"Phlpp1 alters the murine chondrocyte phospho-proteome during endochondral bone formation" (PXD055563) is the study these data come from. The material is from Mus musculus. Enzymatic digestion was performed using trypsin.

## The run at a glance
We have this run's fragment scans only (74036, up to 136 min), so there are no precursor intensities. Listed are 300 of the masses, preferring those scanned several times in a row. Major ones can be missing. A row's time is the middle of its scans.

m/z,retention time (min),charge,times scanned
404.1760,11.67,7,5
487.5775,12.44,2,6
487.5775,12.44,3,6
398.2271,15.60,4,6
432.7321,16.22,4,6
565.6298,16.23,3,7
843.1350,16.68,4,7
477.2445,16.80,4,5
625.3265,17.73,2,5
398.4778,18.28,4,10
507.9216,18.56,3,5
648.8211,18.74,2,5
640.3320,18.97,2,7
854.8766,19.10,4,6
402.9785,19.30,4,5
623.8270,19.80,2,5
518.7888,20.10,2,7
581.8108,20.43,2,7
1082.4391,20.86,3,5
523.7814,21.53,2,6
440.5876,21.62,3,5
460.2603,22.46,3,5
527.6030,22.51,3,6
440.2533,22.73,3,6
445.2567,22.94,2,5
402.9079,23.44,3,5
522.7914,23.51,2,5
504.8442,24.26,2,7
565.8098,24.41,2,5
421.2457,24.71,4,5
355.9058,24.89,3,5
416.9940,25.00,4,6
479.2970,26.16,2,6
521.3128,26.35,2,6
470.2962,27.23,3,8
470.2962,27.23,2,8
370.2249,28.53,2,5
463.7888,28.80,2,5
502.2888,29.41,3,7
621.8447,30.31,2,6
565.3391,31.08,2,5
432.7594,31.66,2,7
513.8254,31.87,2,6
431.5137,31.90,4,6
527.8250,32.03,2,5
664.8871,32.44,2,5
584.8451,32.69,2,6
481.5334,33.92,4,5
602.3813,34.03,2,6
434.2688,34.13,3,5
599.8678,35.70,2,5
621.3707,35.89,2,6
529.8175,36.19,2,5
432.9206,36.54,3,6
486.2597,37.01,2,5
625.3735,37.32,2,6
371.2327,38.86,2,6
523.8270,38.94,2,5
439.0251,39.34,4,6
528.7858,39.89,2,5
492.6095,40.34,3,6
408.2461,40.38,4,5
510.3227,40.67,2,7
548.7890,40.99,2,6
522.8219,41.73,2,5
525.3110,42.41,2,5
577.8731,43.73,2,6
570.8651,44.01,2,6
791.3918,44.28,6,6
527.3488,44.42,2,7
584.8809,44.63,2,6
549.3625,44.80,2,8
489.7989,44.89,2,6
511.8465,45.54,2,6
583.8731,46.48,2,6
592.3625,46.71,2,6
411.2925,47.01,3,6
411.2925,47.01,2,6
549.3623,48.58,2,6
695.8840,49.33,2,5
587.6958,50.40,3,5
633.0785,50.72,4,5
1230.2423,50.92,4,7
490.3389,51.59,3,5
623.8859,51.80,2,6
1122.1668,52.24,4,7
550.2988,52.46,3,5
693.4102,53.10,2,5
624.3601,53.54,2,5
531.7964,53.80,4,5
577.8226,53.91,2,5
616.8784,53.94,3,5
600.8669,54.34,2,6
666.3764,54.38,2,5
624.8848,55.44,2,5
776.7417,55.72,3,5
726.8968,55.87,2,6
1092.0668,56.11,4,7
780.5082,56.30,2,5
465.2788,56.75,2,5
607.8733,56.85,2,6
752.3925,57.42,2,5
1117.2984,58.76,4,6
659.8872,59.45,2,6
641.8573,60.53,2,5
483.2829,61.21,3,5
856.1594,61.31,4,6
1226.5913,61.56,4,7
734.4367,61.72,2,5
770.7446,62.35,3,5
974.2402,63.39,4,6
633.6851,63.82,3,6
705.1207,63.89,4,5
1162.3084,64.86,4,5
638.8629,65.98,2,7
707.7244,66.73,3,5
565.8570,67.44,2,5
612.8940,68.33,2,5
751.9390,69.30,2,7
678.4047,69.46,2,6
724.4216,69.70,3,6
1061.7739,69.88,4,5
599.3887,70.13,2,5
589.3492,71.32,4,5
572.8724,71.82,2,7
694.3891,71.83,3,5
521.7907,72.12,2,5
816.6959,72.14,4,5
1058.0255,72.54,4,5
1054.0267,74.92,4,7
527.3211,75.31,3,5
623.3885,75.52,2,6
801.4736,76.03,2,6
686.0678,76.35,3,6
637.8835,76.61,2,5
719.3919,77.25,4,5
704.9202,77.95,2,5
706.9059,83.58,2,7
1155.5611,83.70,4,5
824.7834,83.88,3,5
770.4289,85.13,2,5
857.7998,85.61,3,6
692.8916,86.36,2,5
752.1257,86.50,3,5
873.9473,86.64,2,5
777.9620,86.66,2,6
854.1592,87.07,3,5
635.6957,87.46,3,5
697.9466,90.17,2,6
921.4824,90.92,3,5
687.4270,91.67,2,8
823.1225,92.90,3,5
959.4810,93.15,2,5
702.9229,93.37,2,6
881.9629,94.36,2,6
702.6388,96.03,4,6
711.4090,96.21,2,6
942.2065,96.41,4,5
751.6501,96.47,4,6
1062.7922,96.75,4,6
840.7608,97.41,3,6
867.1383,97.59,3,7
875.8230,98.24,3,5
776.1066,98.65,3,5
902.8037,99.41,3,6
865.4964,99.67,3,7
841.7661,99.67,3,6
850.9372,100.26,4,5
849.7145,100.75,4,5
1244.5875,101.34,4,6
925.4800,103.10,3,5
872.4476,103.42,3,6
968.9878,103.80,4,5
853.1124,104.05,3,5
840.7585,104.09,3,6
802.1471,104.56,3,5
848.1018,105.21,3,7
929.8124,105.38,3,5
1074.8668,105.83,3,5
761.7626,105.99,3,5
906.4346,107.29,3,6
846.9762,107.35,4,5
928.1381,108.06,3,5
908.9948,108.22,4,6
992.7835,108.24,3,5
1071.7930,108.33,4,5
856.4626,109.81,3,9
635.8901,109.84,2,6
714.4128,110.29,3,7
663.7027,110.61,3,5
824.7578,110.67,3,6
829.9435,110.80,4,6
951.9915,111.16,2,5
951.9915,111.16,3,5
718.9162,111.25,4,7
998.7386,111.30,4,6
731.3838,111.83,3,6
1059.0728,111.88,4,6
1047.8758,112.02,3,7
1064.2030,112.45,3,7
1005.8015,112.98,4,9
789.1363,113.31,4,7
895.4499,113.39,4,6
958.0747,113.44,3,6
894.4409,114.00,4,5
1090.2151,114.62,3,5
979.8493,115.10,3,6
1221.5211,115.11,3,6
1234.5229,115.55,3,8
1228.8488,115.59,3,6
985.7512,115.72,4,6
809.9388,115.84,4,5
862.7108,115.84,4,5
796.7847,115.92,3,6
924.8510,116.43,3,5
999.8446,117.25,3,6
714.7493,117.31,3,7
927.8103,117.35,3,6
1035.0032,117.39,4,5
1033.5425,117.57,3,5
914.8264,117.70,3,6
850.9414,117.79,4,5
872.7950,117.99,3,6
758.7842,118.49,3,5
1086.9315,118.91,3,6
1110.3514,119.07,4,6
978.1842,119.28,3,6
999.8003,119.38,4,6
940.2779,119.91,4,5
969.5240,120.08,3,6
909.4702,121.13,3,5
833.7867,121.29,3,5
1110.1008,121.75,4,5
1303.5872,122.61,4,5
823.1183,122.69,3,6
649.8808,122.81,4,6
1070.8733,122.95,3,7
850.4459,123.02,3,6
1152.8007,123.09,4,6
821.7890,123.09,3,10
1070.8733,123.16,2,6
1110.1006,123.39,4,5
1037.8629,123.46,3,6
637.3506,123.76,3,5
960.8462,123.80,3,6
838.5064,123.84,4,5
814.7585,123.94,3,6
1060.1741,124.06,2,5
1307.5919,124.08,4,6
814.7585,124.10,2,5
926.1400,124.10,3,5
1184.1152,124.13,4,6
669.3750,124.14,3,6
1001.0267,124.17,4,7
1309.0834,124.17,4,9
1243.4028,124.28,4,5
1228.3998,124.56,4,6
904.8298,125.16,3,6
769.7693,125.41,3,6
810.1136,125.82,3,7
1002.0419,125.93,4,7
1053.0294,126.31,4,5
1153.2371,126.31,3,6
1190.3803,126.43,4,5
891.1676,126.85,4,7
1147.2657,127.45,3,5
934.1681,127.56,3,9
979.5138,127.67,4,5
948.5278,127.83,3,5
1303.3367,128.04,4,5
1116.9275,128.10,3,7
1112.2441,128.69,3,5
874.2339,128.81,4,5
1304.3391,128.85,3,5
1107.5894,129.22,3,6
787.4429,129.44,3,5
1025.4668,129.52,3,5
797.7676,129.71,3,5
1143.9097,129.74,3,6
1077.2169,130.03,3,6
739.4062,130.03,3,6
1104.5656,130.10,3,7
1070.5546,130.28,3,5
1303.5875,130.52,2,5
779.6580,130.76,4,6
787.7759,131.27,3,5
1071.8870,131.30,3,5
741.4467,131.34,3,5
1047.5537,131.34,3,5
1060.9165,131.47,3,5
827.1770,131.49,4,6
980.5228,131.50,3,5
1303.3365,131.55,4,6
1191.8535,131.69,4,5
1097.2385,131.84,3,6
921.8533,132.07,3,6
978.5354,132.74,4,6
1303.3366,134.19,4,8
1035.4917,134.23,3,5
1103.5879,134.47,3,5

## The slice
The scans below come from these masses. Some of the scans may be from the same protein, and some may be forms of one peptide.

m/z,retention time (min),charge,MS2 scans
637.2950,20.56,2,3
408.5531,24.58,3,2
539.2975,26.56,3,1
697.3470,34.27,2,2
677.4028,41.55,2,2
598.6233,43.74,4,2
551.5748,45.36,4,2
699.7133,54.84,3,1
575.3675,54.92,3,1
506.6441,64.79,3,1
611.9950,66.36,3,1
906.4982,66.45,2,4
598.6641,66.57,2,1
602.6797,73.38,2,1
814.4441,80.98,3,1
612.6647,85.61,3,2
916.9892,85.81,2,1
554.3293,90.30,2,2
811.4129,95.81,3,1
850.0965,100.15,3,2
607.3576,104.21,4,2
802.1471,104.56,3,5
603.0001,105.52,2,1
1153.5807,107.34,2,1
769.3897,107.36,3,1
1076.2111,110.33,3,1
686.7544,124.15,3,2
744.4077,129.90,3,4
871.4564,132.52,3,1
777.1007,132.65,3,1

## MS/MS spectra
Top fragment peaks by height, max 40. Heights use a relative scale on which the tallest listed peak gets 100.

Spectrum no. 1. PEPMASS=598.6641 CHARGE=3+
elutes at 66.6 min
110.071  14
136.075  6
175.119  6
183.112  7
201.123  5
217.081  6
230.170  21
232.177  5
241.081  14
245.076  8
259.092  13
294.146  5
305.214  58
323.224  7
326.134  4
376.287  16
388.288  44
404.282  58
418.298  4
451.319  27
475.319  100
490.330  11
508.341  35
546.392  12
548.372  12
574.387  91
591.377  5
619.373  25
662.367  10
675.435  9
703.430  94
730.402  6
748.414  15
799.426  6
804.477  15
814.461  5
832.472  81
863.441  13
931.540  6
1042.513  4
Explained peaks: y1 +K[+304.2071] = 451.319, y2 +G = 508.341, y3 +E[-18.0106] = 619.373, y4 +E = 748.414, y5 +D = 863.441, b1 +[+304.2071]-V = 404.282, b2 +A = 475.319, b3 +V = 574.387, b4 +E = 703.430, b5 +E = 832.472, b6 +V = 931.540, y2-H2O = 490.330, y4-H2O = 730.402, b5-H2O = 814.461, a1 = 376.287, a3 = 546.392, a4 = 675.435, a5 = 804.477, int. DE-CO = 217.081, int. EE[-18.0106] = 241.081, int. DE = 245.076, int. EE = 259.092, whole tag = 305.214
Ranked matches:
1. [+304.2071]-VAVEEVDEE[-18.0106]GK[+304.2071] (confidence 0.70)
2. [+304.2071]-VAVEEVDE[-18.0106]EGK[+304.2071] (confidence 0.20)
Source protein: Prelamin-A/C (Lmna, P48678)

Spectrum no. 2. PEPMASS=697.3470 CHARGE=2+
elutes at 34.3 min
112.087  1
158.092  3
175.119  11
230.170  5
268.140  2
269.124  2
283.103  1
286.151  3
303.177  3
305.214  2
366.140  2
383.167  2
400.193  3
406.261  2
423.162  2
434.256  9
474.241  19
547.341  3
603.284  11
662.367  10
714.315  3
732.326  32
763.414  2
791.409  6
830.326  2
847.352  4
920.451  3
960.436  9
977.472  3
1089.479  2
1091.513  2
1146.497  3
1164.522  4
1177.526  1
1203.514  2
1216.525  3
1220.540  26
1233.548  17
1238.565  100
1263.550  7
Explained peaks: y1 +R = 175.119, y2 +Q = 303.177, y4 +GN = 474.241, y5 +E = 603.284, y6 +E = 732.326, y7 +D = 847.352, y8 +L = 960.436, b1 +[+304.2071]-E = 434.256, b2 +L = 547.341, b3 +D = 662.367, b4 +E = 791.409, b5 +E = 920.451, b6 +G = 977.472, b7 +N = 1091.513, y1-NH3 = 158.092, y2-NH3 = 286.151, y3-NH3 = 400.193, y6-H2O = 714.315, y7-NH3 = 830.326, a1 = 406.261, a4 = 763.414, imm(R-NH3) = 112.087, whole tag = 305.214
Ranked matches:
1. [+304.2071]-ELDEEGNQR (confidence 0.99)
Source protein: Rho-associated protein kinase 1 (Rock1, P70335)

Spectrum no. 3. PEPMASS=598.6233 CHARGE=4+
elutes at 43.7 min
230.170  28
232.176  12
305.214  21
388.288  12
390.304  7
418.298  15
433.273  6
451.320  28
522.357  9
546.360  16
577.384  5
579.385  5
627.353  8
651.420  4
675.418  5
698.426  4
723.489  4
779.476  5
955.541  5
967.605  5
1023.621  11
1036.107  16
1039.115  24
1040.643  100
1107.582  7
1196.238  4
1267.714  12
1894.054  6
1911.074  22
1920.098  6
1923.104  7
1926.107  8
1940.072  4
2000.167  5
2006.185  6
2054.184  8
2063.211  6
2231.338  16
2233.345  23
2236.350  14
Explained peaks: y1 +K[+304.2071] = 451.320, b6 = 1267.714, parent^2 = 1196.238, whole tag = 305.214
Ranked matches:
1. [+304.2071]-K[+304.2071]GQSEEIQK[+304.2071]K[+304.2071] (confidence 0.60)
Source protein: Large ribosomal subunit protein eL24 (Rpl24, Q8BP67), if the peptide is right

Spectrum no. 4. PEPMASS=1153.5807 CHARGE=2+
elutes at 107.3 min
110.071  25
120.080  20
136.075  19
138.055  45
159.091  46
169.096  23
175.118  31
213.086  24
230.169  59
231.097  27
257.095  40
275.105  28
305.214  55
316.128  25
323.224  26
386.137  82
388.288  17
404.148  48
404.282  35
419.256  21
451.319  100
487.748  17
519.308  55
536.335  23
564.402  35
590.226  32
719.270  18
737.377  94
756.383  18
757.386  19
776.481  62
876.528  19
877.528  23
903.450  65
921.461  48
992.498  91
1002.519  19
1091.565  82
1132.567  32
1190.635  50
Explained peaks: y1 +K[+304.2071] = 451.319, y2 +I = 564.402, y4 +PD = 776.481, y5 +T = 877.528, b2 +[+42.0106]-MT = 275.105, b3 +E = 404.148, b4 +W = 590.226, b5 +E = 719.270, b2-H2O = 257.095, b3-H2O = 386.137, imm(W) = 159.091, whole tag = 305.214
Ranked matches:
1. [+42.0106]-MTEWEAATPAVAETPDIK[+304.2071] (confidence 0.90)
Source protein: Small ribosomal subunit protein uS7 (Rps5, P97461)

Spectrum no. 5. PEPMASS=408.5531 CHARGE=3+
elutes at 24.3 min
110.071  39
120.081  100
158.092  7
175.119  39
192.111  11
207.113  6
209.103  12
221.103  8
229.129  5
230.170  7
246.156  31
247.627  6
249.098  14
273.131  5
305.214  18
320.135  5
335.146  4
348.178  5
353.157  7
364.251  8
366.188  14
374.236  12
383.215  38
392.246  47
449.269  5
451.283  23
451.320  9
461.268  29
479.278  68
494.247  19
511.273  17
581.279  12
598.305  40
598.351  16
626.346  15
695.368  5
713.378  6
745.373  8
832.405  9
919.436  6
Explained peaks: y1 +R = 175.119, y2 +A = 246.156, y3 +H = 383.215, y3^2 = 192.111, y4 +Q = 511.273, y5 +S = 598.305, y6 +F = 745.373, y7 +S = 832.405, b1 +[+304.2071]-S = 392.246, b2 +S = 479.278, b3 +F = 626.346, b4 +S = 713.378, y1-NH3 = 158.092, y2-NH3 = 229.129, y3-NH3 = 366.188, y4-NH3 = 494.247, y4-NH3^2 = 247.627, y5-NH3 = 581.279, b2-H2O = 461.268, b4-H2O = 695.368, a1 = 364.251, a2 = 451.283, a3 = 598.351, int. HA = 209.103, int. SQH-H2O = 335.146, int. SQH = 353.157, imm(H) = 110.071, imm(F) = 120.081, whole tag = 305.214
Ranked matches:
1. [+304.2071]-SSFSQHAR (confidence 0.99)
Source protein: Prelamin-A/C (Lmna, P48678)

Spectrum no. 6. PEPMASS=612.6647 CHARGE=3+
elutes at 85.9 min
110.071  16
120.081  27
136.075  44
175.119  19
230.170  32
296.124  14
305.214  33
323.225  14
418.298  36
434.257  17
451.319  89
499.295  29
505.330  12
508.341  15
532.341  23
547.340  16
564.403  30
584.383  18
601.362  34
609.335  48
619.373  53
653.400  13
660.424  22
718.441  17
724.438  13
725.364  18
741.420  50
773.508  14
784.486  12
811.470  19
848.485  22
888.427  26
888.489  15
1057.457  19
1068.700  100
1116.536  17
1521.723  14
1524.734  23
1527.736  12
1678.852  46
Explained peaks: y1 +R = 175.119, y5 = 609.335, b1 +[+304.2071]-I = 418.298, b2 +N = 532.341, b3 +S = 619.373, b4 +V = 718.441, b3-H2O = 601.362, imm(Y) = 136.075, whole tag = 305.214
Ranked matches:
1. [+304.2071]-INSVEVYDGTLYR as its M+3 isotope (confidence 0.99)
Source protein: Inactive tyrosine-protein kinase 7 (Ptk7, Q8BKG3)

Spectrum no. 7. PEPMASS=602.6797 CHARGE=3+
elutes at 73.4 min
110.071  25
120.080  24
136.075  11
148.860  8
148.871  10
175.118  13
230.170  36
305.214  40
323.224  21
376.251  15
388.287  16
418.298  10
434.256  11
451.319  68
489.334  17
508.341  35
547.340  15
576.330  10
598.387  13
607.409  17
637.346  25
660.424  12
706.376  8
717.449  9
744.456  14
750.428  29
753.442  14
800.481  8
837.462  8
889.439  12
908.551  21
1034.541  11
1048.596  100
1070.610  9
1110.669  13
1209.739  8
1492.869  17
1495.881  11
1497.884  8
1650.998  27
Explained peaks: y1 +K[+304.2071] = 451.319, y2 +G = 508.341, y3 +V = 607.409, b4 = 637.346, b5 +L = 750.428, b6 +S = 837.462, b8-H2O = 1034.541, imm(F) = 120.080, whole tag = 305.214
Ranked matches:
1. [+304.2071]-TSSGLSNTFVGK[+304.2071] (confidence 0.99)
Source protein: Sentrin-specific protease 1 (Senp1, P59110)

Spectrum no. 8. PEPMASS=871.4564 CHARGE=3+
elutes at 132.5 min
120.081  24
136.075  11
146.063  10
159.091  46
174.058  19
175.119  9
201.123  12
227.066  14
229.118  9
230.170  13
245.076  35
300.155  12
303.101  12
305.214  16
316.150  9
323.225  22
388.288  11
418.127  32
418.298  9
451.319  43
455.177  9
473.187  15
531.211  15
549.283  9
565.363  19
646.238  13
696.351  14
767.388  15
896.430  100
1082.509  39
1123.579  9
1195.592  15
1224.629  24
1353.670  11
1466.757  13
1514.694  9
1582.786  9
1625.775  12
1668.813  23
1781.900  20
Explained peaks: y1 +K[+304.2071] = 451.319, y2 +N = 565.363, b2 +[+304.2071]-ED = 549.283, b3 +F = 696.351, b4 +A = 767.388, b5 +E = 896.430, b6 +W = 1082.509, b7 +L = 1195.592, imm(F) = 120.081, imm(W) = 159.091, whole tag = 305.214
Ranked matches:
1. [+304.2071]-EDFAEWLLFFTNTENK[+304.2071] (confidence 0.99)
Source protein: Calcium uptake protein 2, mitochondrial (Micu2, Q8CD10)

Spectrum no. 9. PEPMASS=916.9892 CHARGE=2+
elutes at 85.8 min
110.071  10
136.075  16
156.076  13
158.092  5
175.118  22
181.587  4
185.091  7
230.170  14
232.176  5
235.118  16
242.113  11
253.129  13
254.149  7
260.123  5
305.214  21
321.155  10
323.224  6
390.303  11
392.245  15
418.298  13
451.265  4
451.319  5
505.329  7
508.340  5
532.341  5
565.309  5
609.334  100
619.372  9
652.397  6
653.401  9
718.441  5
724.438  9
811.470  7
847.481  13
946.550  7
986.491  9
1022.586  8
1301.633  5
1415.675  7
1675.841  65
Explained peaks: y1 +R = 175.118, y3 +LY = 451.265, y5 +GT = 609.334, y8 +VYD = 986.491, y11 +SVE = 1301.633, y12 +N = 1415.675, b1 +[+304.2071]-I = 418.298, b2 +N = 532.341, b3 +S = 619.372, b4 +V = 718.441, b5 +E = 847.481, b6 +V = 946.550, y1-NH3 = 158.092, y2-NH3 = 321.155, a1 = 390.303, imm(Y) = 136.075, whole tag = 305.214
Ranked matches:
1. [+304.2071]-INSVEVYDGTLYR (confidence 0.99)
Source protein: Inactive tyrosine-protein kinase 7 (Ptk7, Q8BKG3)

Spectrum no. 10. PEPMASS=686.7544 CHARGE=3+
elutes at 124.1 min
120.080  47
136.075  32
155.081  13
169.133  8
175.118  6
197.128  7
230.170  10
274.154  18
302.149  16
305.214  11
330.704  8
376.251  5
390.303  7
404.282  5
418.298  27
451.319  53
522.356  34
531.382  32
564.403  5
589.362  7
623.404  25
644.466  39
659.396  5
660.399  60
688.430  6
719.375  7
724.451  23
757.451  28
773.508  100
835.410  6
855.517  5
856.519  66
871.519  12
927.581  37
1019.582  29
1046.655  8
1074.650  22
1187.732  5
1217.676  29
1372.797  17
Explained peaks: y1 +K[+304.2071] = 451.319, y2 +A = 522.356, y3 +T = 623.404, y4 +T = 724.451, y5 +F = 871.519, b1 +[+304.2071]-I = 418.298, b2 +L = 531.382, b3 +I = 644.466, b4 +E = 773.508, b6 +PG = 927.581, b7 +F = 1074.650, b8 +L = 1187.732, a1 = 390.303, a7 = 1046.655, int. PG = 155.081, int. PGF = 302.149, imm(F) = 120.080, whole tag = 305.214
Ranked matches:
1. [+304.2071]-ILIEPGFLFTTAK[+304.2071] (confidence 0.99)
Source protein: Microtubule cross-linking factor 2 (Mtcl2, E1U8D0)

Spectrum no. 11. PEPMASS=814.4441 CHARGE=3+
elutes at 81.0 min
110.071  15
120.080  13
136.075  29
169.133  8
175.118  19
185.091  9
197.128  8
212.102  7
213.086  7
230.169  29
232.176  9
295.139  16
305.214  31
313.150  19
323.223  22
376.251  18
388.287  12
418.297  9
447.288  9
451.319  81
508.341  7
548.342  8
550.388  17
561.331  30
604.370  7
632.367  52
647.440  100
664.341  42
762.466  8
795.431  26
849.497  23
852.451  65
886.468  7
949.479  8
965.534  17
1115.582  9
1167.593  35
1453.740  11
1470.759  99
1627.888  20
Explained peaks: y1 +K[+304.2071] = 451.319, y2 +V = 550.388, y3 +P = 647.440, y4 +D = 762.466, y5 +S = 849.497, b1 +[+304.2071]-A = 376.251, b2 +A = 447.288, b3 +N = 561.331, b4 +A = 632.367, b5 +Y = 795.431, b6 +G = 852.451, b7 +I = 965.534, b9 +SD = 1167.593, a4 = 604.370, int. PV-CO = 169.133, int. PS = 185.091, int. PV = 197.128, int. DP = 213.086, int. PSQ-H2O = 295.139, int. PSQ = 313.150, imm(Y) = 136.075, whole tag = 305.214
Ranked matches:
1. [+304.2071]-AANAYGISDPSQISDPVK[+304.2071] (confidence 0.99)
Source protein: Roundabout homolog 1 (Robo1, O89026)

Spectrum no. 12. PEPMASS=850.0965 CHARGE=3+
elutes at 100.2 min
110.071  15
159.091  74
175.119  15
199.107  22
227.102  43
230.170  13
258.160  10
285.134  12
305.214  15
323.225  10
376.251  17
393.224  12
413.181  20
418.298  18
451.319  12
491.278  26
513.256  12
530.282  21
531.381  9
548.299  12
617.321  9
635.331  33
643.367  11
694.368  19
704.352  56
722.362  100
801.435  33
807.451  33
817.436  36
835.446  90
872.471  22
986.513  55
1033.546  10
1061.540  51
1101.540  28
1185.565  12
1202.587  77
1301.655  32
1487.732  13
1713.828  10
Explained peaks: y1 +R = 175.119, y3 +FA = 393.224, y4 +H = 530.282, y5 +L = 643.367, y7 +GT = 801.435, y8 +A = 872.471, y9 +N = 986.513, y10 +D = 1101.540, y11 +T = 1202.587, y12 +V = 1301.655, y13 +W = 1487.732, y15 +PE = 1713.828, b1 +[+304.2071]-A = 376.251, b2 +D = 491.278, b3 +G = 548.299, b4 +S = 635.331, b5 +S = 722.362, b6 +L = 835.446, b8 +PE = 1061.540, y4-NH3 = 513.256, y11-NH3 = 1185.565, b4-H2O = 617.321, b5-H2O = 704.352, b6-H2O = 817.436, a5 = 694.368, a6 = 807.451, a8 = 1033.546, int. PE-CO = 199.107, int. PE = 227.102, int. HF = 285.134, int. PEW = 413.181, imm(H) = 110.071, imm(W) = 159.091, whole tag = 305.214
Ranked matches:
1. [+304.2071]-ADGSSLPEWVTDNAGTLHFAR (confidence 0.99)
Source protein: Inactive tyrosine-protein kinase 7 (Ptk7, Q8BKG3)

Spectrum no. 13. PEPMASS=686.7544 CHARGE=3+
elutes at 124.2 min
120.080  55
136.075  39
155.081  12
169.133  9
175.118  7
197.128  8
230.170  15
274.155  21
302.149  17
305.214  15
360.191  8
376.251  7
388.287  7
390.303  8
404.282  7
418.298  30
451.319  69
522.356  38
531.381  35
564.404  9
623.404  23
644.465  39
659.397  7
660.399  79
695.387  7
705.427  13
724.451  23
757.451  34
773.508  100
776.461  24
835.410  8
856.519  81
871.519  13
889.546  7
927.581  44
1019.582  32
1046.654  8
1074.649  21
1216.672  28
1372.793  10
Same precursor as scan 10 and at about the same time. Recurring here: that scan's b4, b6, b7, y1, y2, y3, y4 and y5.
Explained peaks: y1 +K[+304.2071] = 451.319, y2 +A = 522.356, y3 +T = 623.404, y4 +T = 724.451, y5 +F = 871.519, b1 +[+304.2071]-I = 418.298, b2 +L = 531.381, b3 +I = 644.465, b4 +E = 773.508, b6 +PG = 927.581, b7 +F = 1074.649, a1 = 390.303, a7 = 1046.654, int. PG = 155.081, int. PGF = 302.149, imm(F) = 120.080, whole tag = 305.214
Ranked matches:
1. [+304.2071]-ILIEPGFLFTTAK[+304.2071] (confidence 0.99)
Source protein: Microtubule cross-linking factor 2 (Mtcl2, E1U8D0)

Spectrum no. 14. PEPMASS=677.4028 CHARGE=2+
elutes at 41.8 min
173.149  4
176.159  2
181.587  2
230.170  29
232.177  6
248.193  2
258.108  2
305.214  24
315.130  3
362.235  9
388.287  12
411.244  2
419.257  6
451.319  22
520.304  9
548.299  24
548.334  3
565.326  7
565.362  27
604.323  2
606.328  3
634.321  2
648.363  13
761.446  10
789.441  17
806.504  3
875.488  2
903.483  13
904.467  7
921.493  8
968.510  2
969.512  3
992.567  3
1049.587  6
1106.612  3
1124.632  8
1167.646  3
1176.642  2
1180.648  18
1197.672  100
Explained peaks: y1 +K[+304.2071] = 451.319, y2 +N = 565.362, y4 +QI = 806.504, y6 +GE = 992.567, b1 +[+304.2071]-G = 362.235, b2 +G = 419.257, b3 +E = 548.299, b5 +QI = 789.441, b6 +N = 903.483, y2-NH3 = 548.334, a3 = 520.304, a5 = 761.446, a6 = 875.488, int. GEQ = 315.130, whole tag = 305.214
Ranked matches:
1. [+304.2071]-GGEQINK[+304.2071] (confidence 0.95)
Source protein: Far upstream element-binding protein 2 (Khsrp, Q3U0V1)

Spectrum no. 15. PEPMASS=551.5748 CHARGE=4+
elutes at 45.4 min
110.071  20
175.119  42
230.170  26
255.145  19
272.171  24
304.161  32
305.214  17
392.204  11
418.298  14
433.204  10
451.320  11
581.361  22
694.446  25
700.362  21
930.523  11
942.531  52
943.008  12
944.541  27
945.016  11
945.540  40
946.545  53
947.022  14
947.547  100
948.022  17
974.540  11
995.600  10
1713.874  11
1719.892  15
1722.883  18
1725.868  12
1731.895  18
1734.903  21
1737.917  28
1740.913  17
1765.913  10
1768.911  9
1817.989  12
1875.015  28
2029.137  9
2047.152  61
Explained peaks: y1 +R = 175.119, y2 +E = 304.161, y3 +E = 433.204, b3 +[+304.2071]-K[+304.2071]EE = 995.600, whole tag = 305.214
Ranked matches:
1. [+304.2071]-K[+304.2071]EELTK[+304.2071]EEER (confidence 0.90)
Source protein: RNA-binding protein 26 (Rbm26, Q6NZN0)

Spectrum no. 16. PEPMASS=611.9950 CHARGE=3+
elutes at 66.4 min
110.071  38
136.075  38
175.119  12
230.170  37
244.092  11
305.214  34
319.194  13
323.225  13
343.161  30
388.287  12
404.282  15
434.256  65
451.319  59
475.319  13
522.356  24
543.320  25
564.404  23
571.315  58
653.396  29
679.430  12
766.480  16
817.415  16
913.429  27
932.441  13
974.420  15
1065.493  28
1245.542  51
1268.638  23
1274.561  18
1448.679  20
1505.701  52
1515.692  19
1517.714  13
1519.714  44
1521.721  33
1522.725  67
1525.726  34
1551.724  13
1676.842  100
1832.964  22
Explained peaks: nothing assigned
Ranked matches: none found

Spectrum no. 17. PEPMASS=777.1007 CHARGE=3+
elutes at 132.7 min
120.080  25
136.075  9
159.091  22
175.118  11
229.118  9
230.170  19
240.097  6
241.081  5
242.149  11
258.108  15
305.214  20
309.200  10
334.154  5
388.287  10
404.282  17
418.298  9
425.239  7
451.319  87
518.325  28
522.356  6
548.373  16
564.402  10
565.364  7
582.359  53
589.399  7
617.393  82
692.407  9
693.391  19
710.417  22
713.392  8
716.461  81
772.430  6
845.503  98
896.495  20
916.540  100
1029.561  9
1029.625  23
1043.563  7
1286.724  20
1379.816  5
Explained peaks: y1 +K[+304.2071] = 451.319, y2 +M = 582.359, y3 +Q = 710.417, y4 +W = 896.495, y5 +F = 1043.563, b1 +[+304.2071]-V = 404.282, b2 +N = 518.325, b3 +V = 617.393, b4 +V = 716.461, b5 +E = 845.503, b6 +A = 916.540, b7 +L = 1029.625, b9 +QE = 1286.724, y3-H2O = 692.407, y3-NH3 = 693.391, a3 = 589.399, int. VE = 229.118, int. QE-H2O = 240.097, int. LQ = 242.149, int. QE = 258.108, int. FW = 334.154, imm(F) = 120.080, imm(W) = 159.091, whole tag = 305.214
Ranked matches:
1. [+304.2071]-VNVVEALQEFWQMK[+304.2071] (confidence 0.99)
Source protein: LIX1-like protein (Lix1l, Q8BQ89)

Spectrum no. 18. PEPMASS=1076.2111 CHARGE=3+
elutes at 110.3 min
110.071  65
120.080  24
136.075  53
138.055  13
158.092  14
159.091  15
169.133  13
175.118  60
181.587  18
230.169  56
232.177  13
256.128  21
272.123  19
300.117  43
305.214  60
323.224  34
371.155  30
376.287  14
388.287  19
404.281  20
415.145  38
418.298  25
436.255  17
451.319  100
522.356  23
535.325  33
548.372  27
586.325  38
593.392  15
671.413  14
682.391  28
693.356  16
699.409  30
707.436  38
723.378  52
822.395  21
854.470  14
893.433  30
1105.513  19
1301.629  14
Explained peaks: y1 +R = 175.118, b3 +[+304.2071]-C[+57.0215]EV = 693.356, b4 +E = 822.395, b5 +A = 893.433, b7 +PD = 1105.513, b9 +PV = 1301.629, y1-NH3 = 158.092, imm(H) = 110.071, imm(Y) = 136.075, imm(W) = 159.091, whole tag = 305.214
Ranked matches:
1. [+304.2071]-C[+57.0215]EVEAPDPVHVYWLLNGVPVQDTER (confidence 0.90)
Source protein: Inactive tyrosine-protein kinase 7 (Ptk7, Q8BKG3)

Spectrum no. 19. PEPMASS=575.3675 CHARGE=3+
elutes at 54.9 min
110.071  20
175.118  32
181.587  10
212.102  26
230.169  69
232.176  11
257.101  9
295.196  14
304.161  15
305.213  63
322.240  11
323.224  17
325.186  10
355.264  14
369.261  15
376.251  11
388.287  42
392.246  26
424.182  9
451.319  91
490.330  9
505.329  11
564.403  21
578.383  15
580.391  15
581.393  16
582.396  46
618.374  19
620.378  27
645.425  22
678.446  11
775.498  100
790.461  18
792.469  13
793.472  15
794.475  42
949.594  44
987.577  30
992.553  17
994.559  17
Explained peaks: y1 +K[+304.2071] = 451.319, y2 +I = 564.403, y3 +N = 678.446, y4 +P = 775.498, y6 +PD = 987.577, b1^2 +[+304.2071]-K[+304.2071] = 369.261, b3 +PD = 949.594, int. PNI = 325.186, int. PDPN = 424.182, whole tag = 305.213
Ranked matches:
1. [+304.2071]-K[+304.2071]PDPNIK[+304.2071] (confidence 0.85)
Source protein: Cytoplasmic dynein 1 light intermediate chain 2 (Dync1li2, Q6PDL0)

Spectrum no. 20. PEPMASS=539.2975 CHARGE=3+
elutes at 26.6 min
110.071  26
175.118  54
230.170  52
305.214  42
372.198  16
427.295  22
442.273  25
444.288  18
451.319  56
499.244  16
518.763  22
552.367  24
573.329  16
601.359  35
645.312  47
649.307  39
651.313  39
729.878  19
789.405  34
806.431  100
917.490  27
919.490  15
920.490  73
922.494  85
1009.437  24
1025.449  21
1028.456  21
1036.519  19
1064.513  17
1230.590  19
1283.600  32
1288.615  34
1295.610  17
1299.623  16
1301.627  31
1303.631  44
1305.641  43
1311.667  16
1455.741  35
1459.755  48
Explained peaks: y1 +K[+304.2071] = 451.319, y2 +T = 552.367, b4 = 806.431, b6 +EE = 1064.513, b2-NH3 = 573.329, b4-NH3 = 789.405, a6 = 1036.519, whole tag = 305.214
Ranked matches:
1. [+304.2071]-RETDEETK[+304.2071] (confidence 0.90)
Source protein: DNA-directed RNA polymerase III subunit RPC4 (Polr3d, Q91WD1)

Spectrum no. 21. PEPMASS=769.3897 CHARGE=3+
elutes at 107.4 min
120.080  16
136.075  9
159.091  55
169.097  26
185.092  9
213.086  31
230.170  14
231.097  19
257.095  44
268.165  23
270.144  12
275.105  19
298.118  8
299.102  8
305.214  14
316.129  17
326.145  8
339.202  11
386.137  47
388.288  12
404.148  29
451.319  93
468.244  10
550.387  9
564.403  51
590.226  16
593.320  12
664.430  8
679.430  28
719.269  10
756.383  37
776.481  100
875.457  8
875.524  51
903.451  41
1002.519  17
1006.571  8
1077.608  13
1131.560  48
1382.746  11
Same neutral mass as scan 4, in a different charge state and at about the same time. The peaks in common include that scan's b2, b3, b4, b5, y1, y2 and y4.
Explained peaks: y1 +K[+304.2071] = 451.319, y2 +I = 564.403, y3 +D = 679.430, y4 +P = 776.481, y6 +ET = 1006.571, y7 +A = 1077.608, b2 +[+42.0106]-MT = 275.105, b3 +E = 404.148, b4 +W = 590.226, b5 +E = 719.269, b2-H2O = 257.095, b3-H2O = 386.137, int. PA = 169.097, int. PD-CO = 185.092, int. PD = 213.086, int. TE = 231.097, int. PAV = 268.165, int. ATP = 270.144, int. EW-H2O = 298.118, int. EW = 316.129, int. PAVA = 339.202, int. PAVAE = 468.244, imm(W) = 159.091, whole tag = 305.214
Ranked matches:
1. [+42.0106]-MTEWEAATPAVAETPDIK[+304.2071] (confidence 0.99)
Source protein: Small ribosomal subunit protein uS7 (Rps5, P97461)
Likely co-fragmented peptide: [+304.2071]-NSSYFVEWIPNNVK[+304.2071] (3+), giving y2 = 550.387, b3 = 593.320, y3 = 664.430, b4 = 756.383, y5 = 875.524, b5 = 903.451, b6 = 1002.519, b7 = 1131.560

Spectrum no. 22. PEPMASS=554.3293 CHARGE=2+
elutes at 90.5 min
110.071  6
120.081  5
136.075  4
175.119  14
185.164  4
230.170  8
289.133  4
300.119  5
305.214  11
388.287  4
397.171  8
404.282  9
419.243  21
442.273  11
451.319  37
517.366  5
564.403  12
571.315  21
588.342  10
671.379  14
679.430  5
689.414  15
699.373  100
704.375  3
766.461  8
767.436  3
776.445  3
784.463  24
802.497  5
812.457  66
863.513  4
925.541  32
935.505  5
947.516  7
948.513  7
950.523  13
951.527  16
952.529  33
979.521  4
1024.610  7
Explained peaks: y1 +R = 175.119, y3 +LM = 419.243, y6 +LGD = 704.375, b1 +[+304.2071]-V = 404.282, b2 +L = 517.366, b4 +GD = 689.414, b5 +L = 802.497, y2-NH3 = 289.133, whole tag = 305.214
Ranked matches:
1. [+304.2071]-VLGDLMR (confidence 0.90)
Source protein: Nuclear pore complex protein Nup85 (Nup85, Q8R480)

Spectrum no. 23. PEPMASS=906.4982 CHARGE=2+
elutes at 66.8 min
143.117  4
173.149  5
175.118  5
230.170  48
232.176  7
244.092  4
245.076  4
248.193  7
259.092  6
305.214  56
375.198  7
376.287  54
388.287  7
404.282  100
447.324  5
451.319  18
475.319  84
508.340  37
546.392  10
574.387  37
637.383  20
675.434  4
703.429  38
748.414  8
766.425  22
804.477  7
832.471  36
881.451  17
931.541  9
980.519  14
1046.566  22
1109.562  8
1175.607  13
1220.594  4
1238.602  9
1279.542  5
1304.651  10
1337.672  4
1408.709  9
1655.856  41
Explained peaks: y1 +K[+304.2071] = 451.319, y2 +G = 508.340, y3 +E = 637.383, y4 +E = 766.425, y5 +D = 881.451, y6 +V = 980.519, y7 +E = 1109.562, y8 +E = 1238.602, y9 +V = 1337.672, y10 +A = 1408.709, b1 +[+304.2071]-V = 404.282, b2 +A = 475.319, b3 +V = 574.387, b4 +E = 703.429, b5 +E = 832.471, b6 +V = 931.541, b7 +D = 1046.566, b8 +E = 1175.607, b9 +E = 1304.651, y4-H2O = 748.414, y8-H2O = 1220.594, a1 = 376.287, a2 = 447.324, a3 = 546.392, a4 = 675.434, a5 = 804.477, int. DE = 245.076, int. EE = 259.092, whole tag = 305.214
Ranked matches:
1. [+304.2071]-VAVEEVDEEGK[+304.2071] (confidence 0.99)
Source protein: Prelamin-A/C (Lmna, P48678)

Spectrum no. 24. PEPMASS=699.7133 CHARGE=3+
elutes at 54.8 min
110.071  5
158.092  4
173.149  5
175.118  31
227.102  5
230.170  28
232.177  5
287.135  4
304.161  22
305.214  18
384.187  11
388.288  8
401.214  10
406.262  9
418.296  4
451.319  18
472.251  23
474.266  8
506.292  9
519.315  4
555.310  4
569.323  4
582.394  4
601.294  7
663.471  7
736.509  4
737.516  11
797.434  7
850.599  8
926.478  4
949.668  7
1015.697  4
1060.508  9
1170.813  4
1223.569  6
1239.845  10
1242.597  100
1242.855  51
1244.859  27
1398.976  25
Explained peaks: y1 +R = 175.118, y2 +E = 304.161, y4 +VA = 474.266, y10 = 1060.508, b1 +[+304.2071]-K[+304.2071] = 737.516, b4^2 +GQD = 519.315, y1-NH3 = 158.092, y2-NH3 = 287.135, whole tag = 305.214
Ranked matches:
1. [+304.2071]-K[+304.2071]GQDGSVPMDVAER (confidence 0.90)
Source protein: UPF3 regulator of nonsense transcripts homolog A (Yeast) (Upf3a, Q3ULJ3)

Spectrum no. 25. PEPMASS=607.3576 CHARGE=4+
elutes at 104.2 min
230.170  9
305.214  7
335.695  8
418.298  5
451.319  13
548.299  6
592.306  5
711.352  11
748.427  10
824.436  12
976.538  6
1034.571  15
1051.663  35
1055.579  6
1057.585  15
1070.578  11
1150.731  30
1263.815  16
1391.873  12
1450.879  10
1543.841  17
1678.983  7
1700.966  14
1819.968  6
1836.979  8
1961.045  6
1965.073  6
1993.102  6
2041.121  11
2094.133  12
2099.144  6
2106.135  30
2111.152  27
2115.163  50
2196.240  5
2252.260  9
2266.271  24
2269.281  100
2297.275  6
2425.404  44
Explained peaks: y1 +K[+304.2071] = 451.319, y5 = 976.538, b1 +[+304.2071]-L = 418.298, b7 = 1450.879, b9 +LD[+21.9819] = 1700.966, whole tag = 305.214
Ranked matches:
1. [+304.2071]-LQTLK[+304.2071]EELDFQK[+304.2071] with a sodium ion in place of a proton (+21.982 Da) (unlocalised) (confidence 0.40)
Source protein: Prelamin-A/C (Lmna, P48678), if the peptide is right

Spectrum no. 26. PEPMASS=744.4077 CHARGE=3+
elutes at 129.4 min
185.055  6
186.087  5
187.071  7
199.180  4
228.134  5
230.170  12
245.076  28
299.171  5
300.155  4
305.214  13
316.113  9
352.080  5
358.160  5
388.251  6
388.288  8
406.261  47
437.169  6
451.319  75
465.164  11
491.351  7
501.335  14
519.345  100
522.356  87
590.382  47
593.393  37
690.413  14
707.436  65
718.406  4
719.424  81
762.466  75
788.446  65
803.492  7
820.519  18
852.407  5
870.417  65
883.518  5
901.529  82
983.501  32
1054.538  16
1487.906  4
Explained peaks: y1 +K[+304.2071] = 451.319, y2 +A = 522.356, y3 +A = 593.393, y4 +N = 707.436, y5 +I = 820.519, b1 +[+304.2071]-T = 406.261, b2 +I = 519.345, b3 +A = 590.382, b4 +E = 719.424, b5 +C[+47.9847] = 870.417, b6 +L = 983.501, b7 +A = 1054.538, y4-NH3 = 690.413, y5-NH3 = 803.492, b2-H2O = 501.335, b5-H2O = 852.407, a2 = 491.351, int. NA = 186.087, int. AD = 187.071, int. IN = 228.134, int. DE = 245.076, int. INA = 299.171, int. LAD = 300.155, int. ADE = 316.113, int. AEC[+47.9847] = 352.080, int. DEL = 358.160, int. IAEC[+47.9847] = 465.164, whole tag = 305.214
Ranked matches:
1. [+304.2071]-TIAEC[+47.9847]LADELINAAK[+304.2071] (confidence 0.90)
Source protein: Small ribosomal subunit protein uS7 (Rps5, P97461)

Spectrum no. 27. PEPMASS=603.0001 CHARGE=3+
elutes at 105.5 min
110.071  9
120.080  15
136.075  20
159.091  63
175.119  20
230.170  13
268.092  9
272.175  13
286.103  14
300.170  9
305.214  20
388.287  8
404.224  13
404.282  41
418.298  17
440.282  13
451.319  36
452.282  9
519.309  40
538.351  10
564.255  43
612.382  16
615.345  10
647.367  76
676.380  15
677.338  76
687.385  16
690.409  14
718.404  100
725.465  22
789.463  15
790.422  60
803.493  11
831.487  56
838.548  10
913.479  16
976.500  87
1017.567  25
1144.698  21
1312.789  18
Explained peaks: y1 +R = 175.119, y4 +TGA = 404.224, y5 +C[+57.0215] = 564.255, y6 +L = 677.338, y7 +L = 790.422, y8 +W = 976.500, b1 +[+304.2071]-V = 404.282, b2 +N[+0.9840] = 519.309, b3 +Q = 647.367, b4 +A = 718.404, b5 +I = 831.487, b6 +W = 1017.567, a4 = 690.409, a5 = 803.493, int. IW-CO = 272.175, int. IW = 300.170, imm(W) = 159.091, whole tag = 305.214
Ranked matches:
1. [+304.2071]-VN[+0.9840]QAIWLLC[+57.0215]TGAR (confidence 0.99)
Source protein: Small ribosomal subunit protein uS7 (Rps5, P97461)

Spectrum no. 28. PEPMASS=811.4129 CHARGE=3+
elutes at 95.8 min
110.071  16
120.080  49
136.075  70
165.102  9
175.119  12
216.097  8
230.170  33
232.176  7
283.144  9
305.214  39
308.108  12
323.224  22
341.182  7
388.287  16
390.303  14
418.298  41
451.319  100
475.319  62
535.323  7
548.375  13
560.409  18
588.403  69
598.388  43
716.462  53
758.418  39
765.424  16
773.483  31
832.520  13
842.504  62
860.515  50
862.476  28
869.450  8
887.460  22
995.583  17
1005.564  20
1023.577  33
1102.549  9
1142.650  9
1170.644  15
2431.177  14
Explained peaks: y1 +K[+304.2071] = 451.319, y2 +F = 598.388, y3 +C[+57.0215] = 758.418, y4 +E = 887.460, y6 +SQ = 1102.549, b1 +[+304.2071]-L = 418.298, b2 +G = 475.319, b3 +I = 588.403, b4 +Q = 716.462, b5 +G = 773.483, b6 +S = 860.515, b7 +Y = 1023.577, b8 +F = 1170.644, y4-H2O = 869.450, b6-H2O = 842.504, b7-H2O = 1005.564, a1 = 390.303, a3 = 560.409, a6 = 832.520, a7 = 995.583, a8 = 1142.650, int. SQ = 216.097, int. FC[+57.0215] = 308.108, imm(F) = 120.080, imm(Y) = 136.075, whole tag = 305.214
Ranked matches:
1. [+304.2071]-LGIQGSYFC[+57.0215]SQEC[+57.0215]FK[+304.2071] (confidence 0.99)
Source protein: Methionine aminopeptidase 1 (Metap1, Q8BP48)

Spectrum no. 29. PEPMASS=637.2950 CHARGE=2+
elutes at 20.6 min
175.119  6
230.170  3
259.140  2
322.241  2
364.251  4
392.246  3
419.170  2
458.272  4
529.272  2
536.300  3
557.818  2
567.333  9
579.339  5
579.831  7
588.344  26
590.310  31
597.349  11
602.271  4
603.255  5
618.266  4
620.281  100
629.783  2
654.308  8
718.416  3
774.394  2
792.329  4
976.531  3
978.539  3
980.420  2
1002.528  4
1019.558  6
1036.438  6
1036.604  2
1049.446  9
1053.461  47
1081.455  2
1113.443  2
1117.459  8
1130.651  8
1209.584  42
Explained peaks: y1 +R = 175.119, y5 = 620.281, b1 +[+304.2071]-S = 392.246, b3 +M[+15.9949]D = 654.308, y2-NH3 = 259.140, y3-NH3 = 419.170, y5-H2O = 602.271, y5-NH3 = 603.255, b3-CH4SO = 590.310, b5-CH4SO = 774.394, b6-H2O = 980.420, b7-H2O = 1081.455, a1 = 364.251
Ranked matches:
1. [+304.2071]-SM[+15.9949]DPSC[+57.0215]TR (confidence 0.90)
Source protein: Myeloid-associated differentiation marker (Myadm, O35682)

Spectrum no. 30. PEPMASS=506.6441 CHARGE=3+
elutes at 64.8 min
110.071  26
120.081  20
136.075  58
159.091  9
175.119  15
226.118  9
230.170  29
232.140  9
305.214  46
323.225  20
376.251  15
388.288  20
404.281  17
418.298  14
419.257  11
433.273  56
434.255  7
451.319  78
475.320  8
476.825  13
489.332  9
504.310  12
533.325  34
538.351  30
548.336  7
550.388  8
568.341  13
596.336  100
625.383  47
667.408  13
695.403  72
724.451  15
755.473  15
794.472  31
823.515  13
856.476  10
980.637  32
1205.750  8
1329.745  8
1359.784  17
Explained peaks: y1 +K[+304.2071] = 451.319, y2 +S = 538.351, y3 +S = 625.383, y4 +V = 724.451, y5 +V = 823.515, b1 +[+304.2071]-Q = 433.273, b2 +Y = 596.336, b3 +V = 695.403, b4 +V = 794.472, a2 = 568.341, a3 = 667.408, imm(Y) = 136.075, whole tag = 305.214
Ranked matches:
1. [+304.2071]-QYVVVSSK[+304.2071] (confidence 0.99)
Source protein: Rho-associated protein kinase 1 (Rock1, P70335)

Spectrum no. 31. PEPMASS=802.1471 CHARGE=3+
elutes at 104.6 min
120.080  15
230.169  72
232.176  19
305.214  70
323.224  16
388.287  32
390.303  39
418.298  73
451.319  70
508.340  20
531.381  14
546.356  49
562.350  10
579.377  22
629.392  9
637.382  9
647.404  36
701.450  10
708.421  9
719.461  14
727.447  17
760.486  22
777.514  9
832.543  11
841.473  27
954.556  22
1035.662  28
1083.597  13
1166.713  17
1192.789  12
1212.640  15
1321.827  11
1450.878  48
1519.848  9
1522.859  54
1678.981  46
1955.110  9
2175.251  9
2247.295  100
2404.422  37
Explained peaks: y1 +K[+304.2071] = 451.319, y2 +Q = 579.377, y4 +DF = 841.473, y5 +L = 954.556, y6 +E = 1083.597, y7 +E = 1212.640, b1 +[+304.2071]-L = 418.298, b2 +Q = 546.356, b3 +T = 647.404, b4 +L = 760.486, b5 +K[+304.2071] = 1192.789, b6 +E = 1321.827, b7 +E = 1450.878, b9 +LD = 1678.981, y2-NH3 = 562.350, b3-H2O = 629.392, a1 = 390.303, parent = 2404.422, imm(F) = 120.080, whole tag = 305.214
Ranked matches:
1. [+304.2071]-LQTLK[+304.2071]EELDFQK[+304.2071] (confidence 0.99)
Source protein: Prelamin-A/C (Lmna, P48678)

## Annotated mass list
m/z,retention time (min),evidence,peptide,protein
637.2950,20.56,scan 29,[+304.2071]-SM[+15.9949]DPSC[+57.0215]TR,Myadm
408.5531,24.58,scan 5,[+304.2071]-SSFSQHAR,Lmna
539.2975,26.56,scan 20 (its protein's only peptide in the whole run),[+304.2071]-RETDEETK[+304.2071],Polr3d (rests on one peptide)
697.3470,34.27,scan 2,[+304.2071]-ELDEEGNQR,Rock1
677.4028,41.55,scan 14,[+304.2071]-GGEQINK[+304.2071],Khsrp
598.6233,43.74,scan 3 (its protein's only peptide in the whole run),[+304.2071]-K[+304.2071]GQSEEIQK[+304.2071]K[+304.2071] (uncertain),"Rpl24, if the peptide is right (rests on one peptide)"
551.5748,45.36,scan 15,[+304.2071]-K[+304.2071]EELTK[+304.2071]EEER,Rbm26
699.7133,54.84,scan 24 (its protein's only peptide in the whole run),[+304.2071]-K[+304.2071]GQDGSVPMDVAER,Upf3a (rests on one peptide)
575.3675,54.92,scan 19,[+304.2071]-K[+304.2071]PDPNIK[+304.2071],Dync1li2
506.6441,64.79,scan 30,[+304.2071]-QYVVVSSK[+304.2071],Rock1
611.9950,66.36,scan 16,unknown,-
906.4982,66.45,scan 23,[+304.2071]-VAVEEVDEEGK[+304.2071],Lmna
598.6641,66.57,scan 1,[+304.2071]-VAVEEVDEE[-18.0106]GK[+304.2071] (site uncertain),Lmna
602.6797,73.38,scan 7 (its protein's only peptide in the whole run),[+304.2071]-TSSGLSNTFVGK[+304.2071],Senp1 (rests on one peptide)
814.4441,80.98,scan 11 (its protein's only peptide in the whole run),[+304.2071]-AANAYGISDPSQISDPVK[+304.2071],Robo1 (rests on one peptide)
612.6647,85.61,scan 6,[+304.2071]-INSVEVYDGTLYR as its M+3 isotope,Ptk7
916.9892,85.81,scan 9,[+304.2071]-INSVEVYDGTLYR,Ptk7
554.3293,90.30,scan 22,[+304.2071]-VLGDLMR,Nup85
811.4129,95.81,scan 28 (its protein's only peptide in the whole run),[+304.2071]-LGIQGSYFC[+57.0215]SQEC[+57.0215]FK[+304.2071],Metap1 (rests on one peptide)
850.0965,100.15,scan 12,[+304.2071]-ADGSSLPEWVTDNAGTLHFAR,Ptk7
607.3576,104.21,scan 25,[+304.2071]-LQTLK[+304.2071]EELDFQK[+304.2071] + a sodium ion in place of a proton (+21.982 Da) (site open) (only a guess),"Lmna, if the peptide is right"
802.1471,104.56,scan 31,[+304.2071]-LQTLK[+304.2071]EELDFQK[+304.2071],Lmna
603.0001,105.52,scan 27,[+304.2071]-VN[+0.9840]QAIWLLC[+57.0215]TGAR,Rps5
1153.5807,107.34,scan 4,[+42.0106]-MTEWEAATPAVAETPDIK[+304.2071],Rps5
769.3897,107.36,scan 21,[+42.0106]-MTEWEAATPAVAETPDIK[+304.2071],Rps5
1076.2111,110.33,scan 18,[+304.2071]-C[+57.0215]EVEAPDPVHVYWLLNGVPVQDTER,Ptk7
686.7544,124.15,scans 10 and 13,[+304.2071]-ILIEPGFLFTTAK[+304.2071],Mtcl2
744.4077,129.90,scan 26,[+304.2071]-TIAEC[+47.9847]LADELINAAK[+304.2071],Rps5
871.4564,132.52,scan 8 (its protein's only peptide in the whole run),[+304.2071]-EDFAEWLLFFTNTENK[+304.2071],Micu2 (rests on one peptide)
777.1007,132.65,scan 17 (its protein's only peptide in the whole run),[+304.2071]-VNVVEALQEFWQMK[+304.2071],Lix1l (rests on one peptide)

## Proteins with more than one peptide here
- Scans 1, 5, 23 and 31: 3 peptides of Prelamin-A/C (Lmna, P48678). These scans cover residues 197-208, 428-435 and 440-450 of its 665 residues. Scan 25 may belong here too.
- Scans 2 and 30: 2 peptides of Rho-associated protein kinase 1 (Rock1, P70335). These scans cover residues 466-474 and 1141-1148 of its 1354 residues.
- Scans 4, 21, 26 and 27: 3 peptides of Small ribosomal subunit protein uS7 (Rps5, P97461). These scans cover residues 1-18, 147-159 and 168-182 of its 204 residues.
- Scans 6, 9, 12 and 18: 3 peptides of Inactive tyrosine-protein kinase 7 (Ptk7, Q8BKG3). These scans cover residues 45-69, 460-472 and 531-551 of its 1062 residues.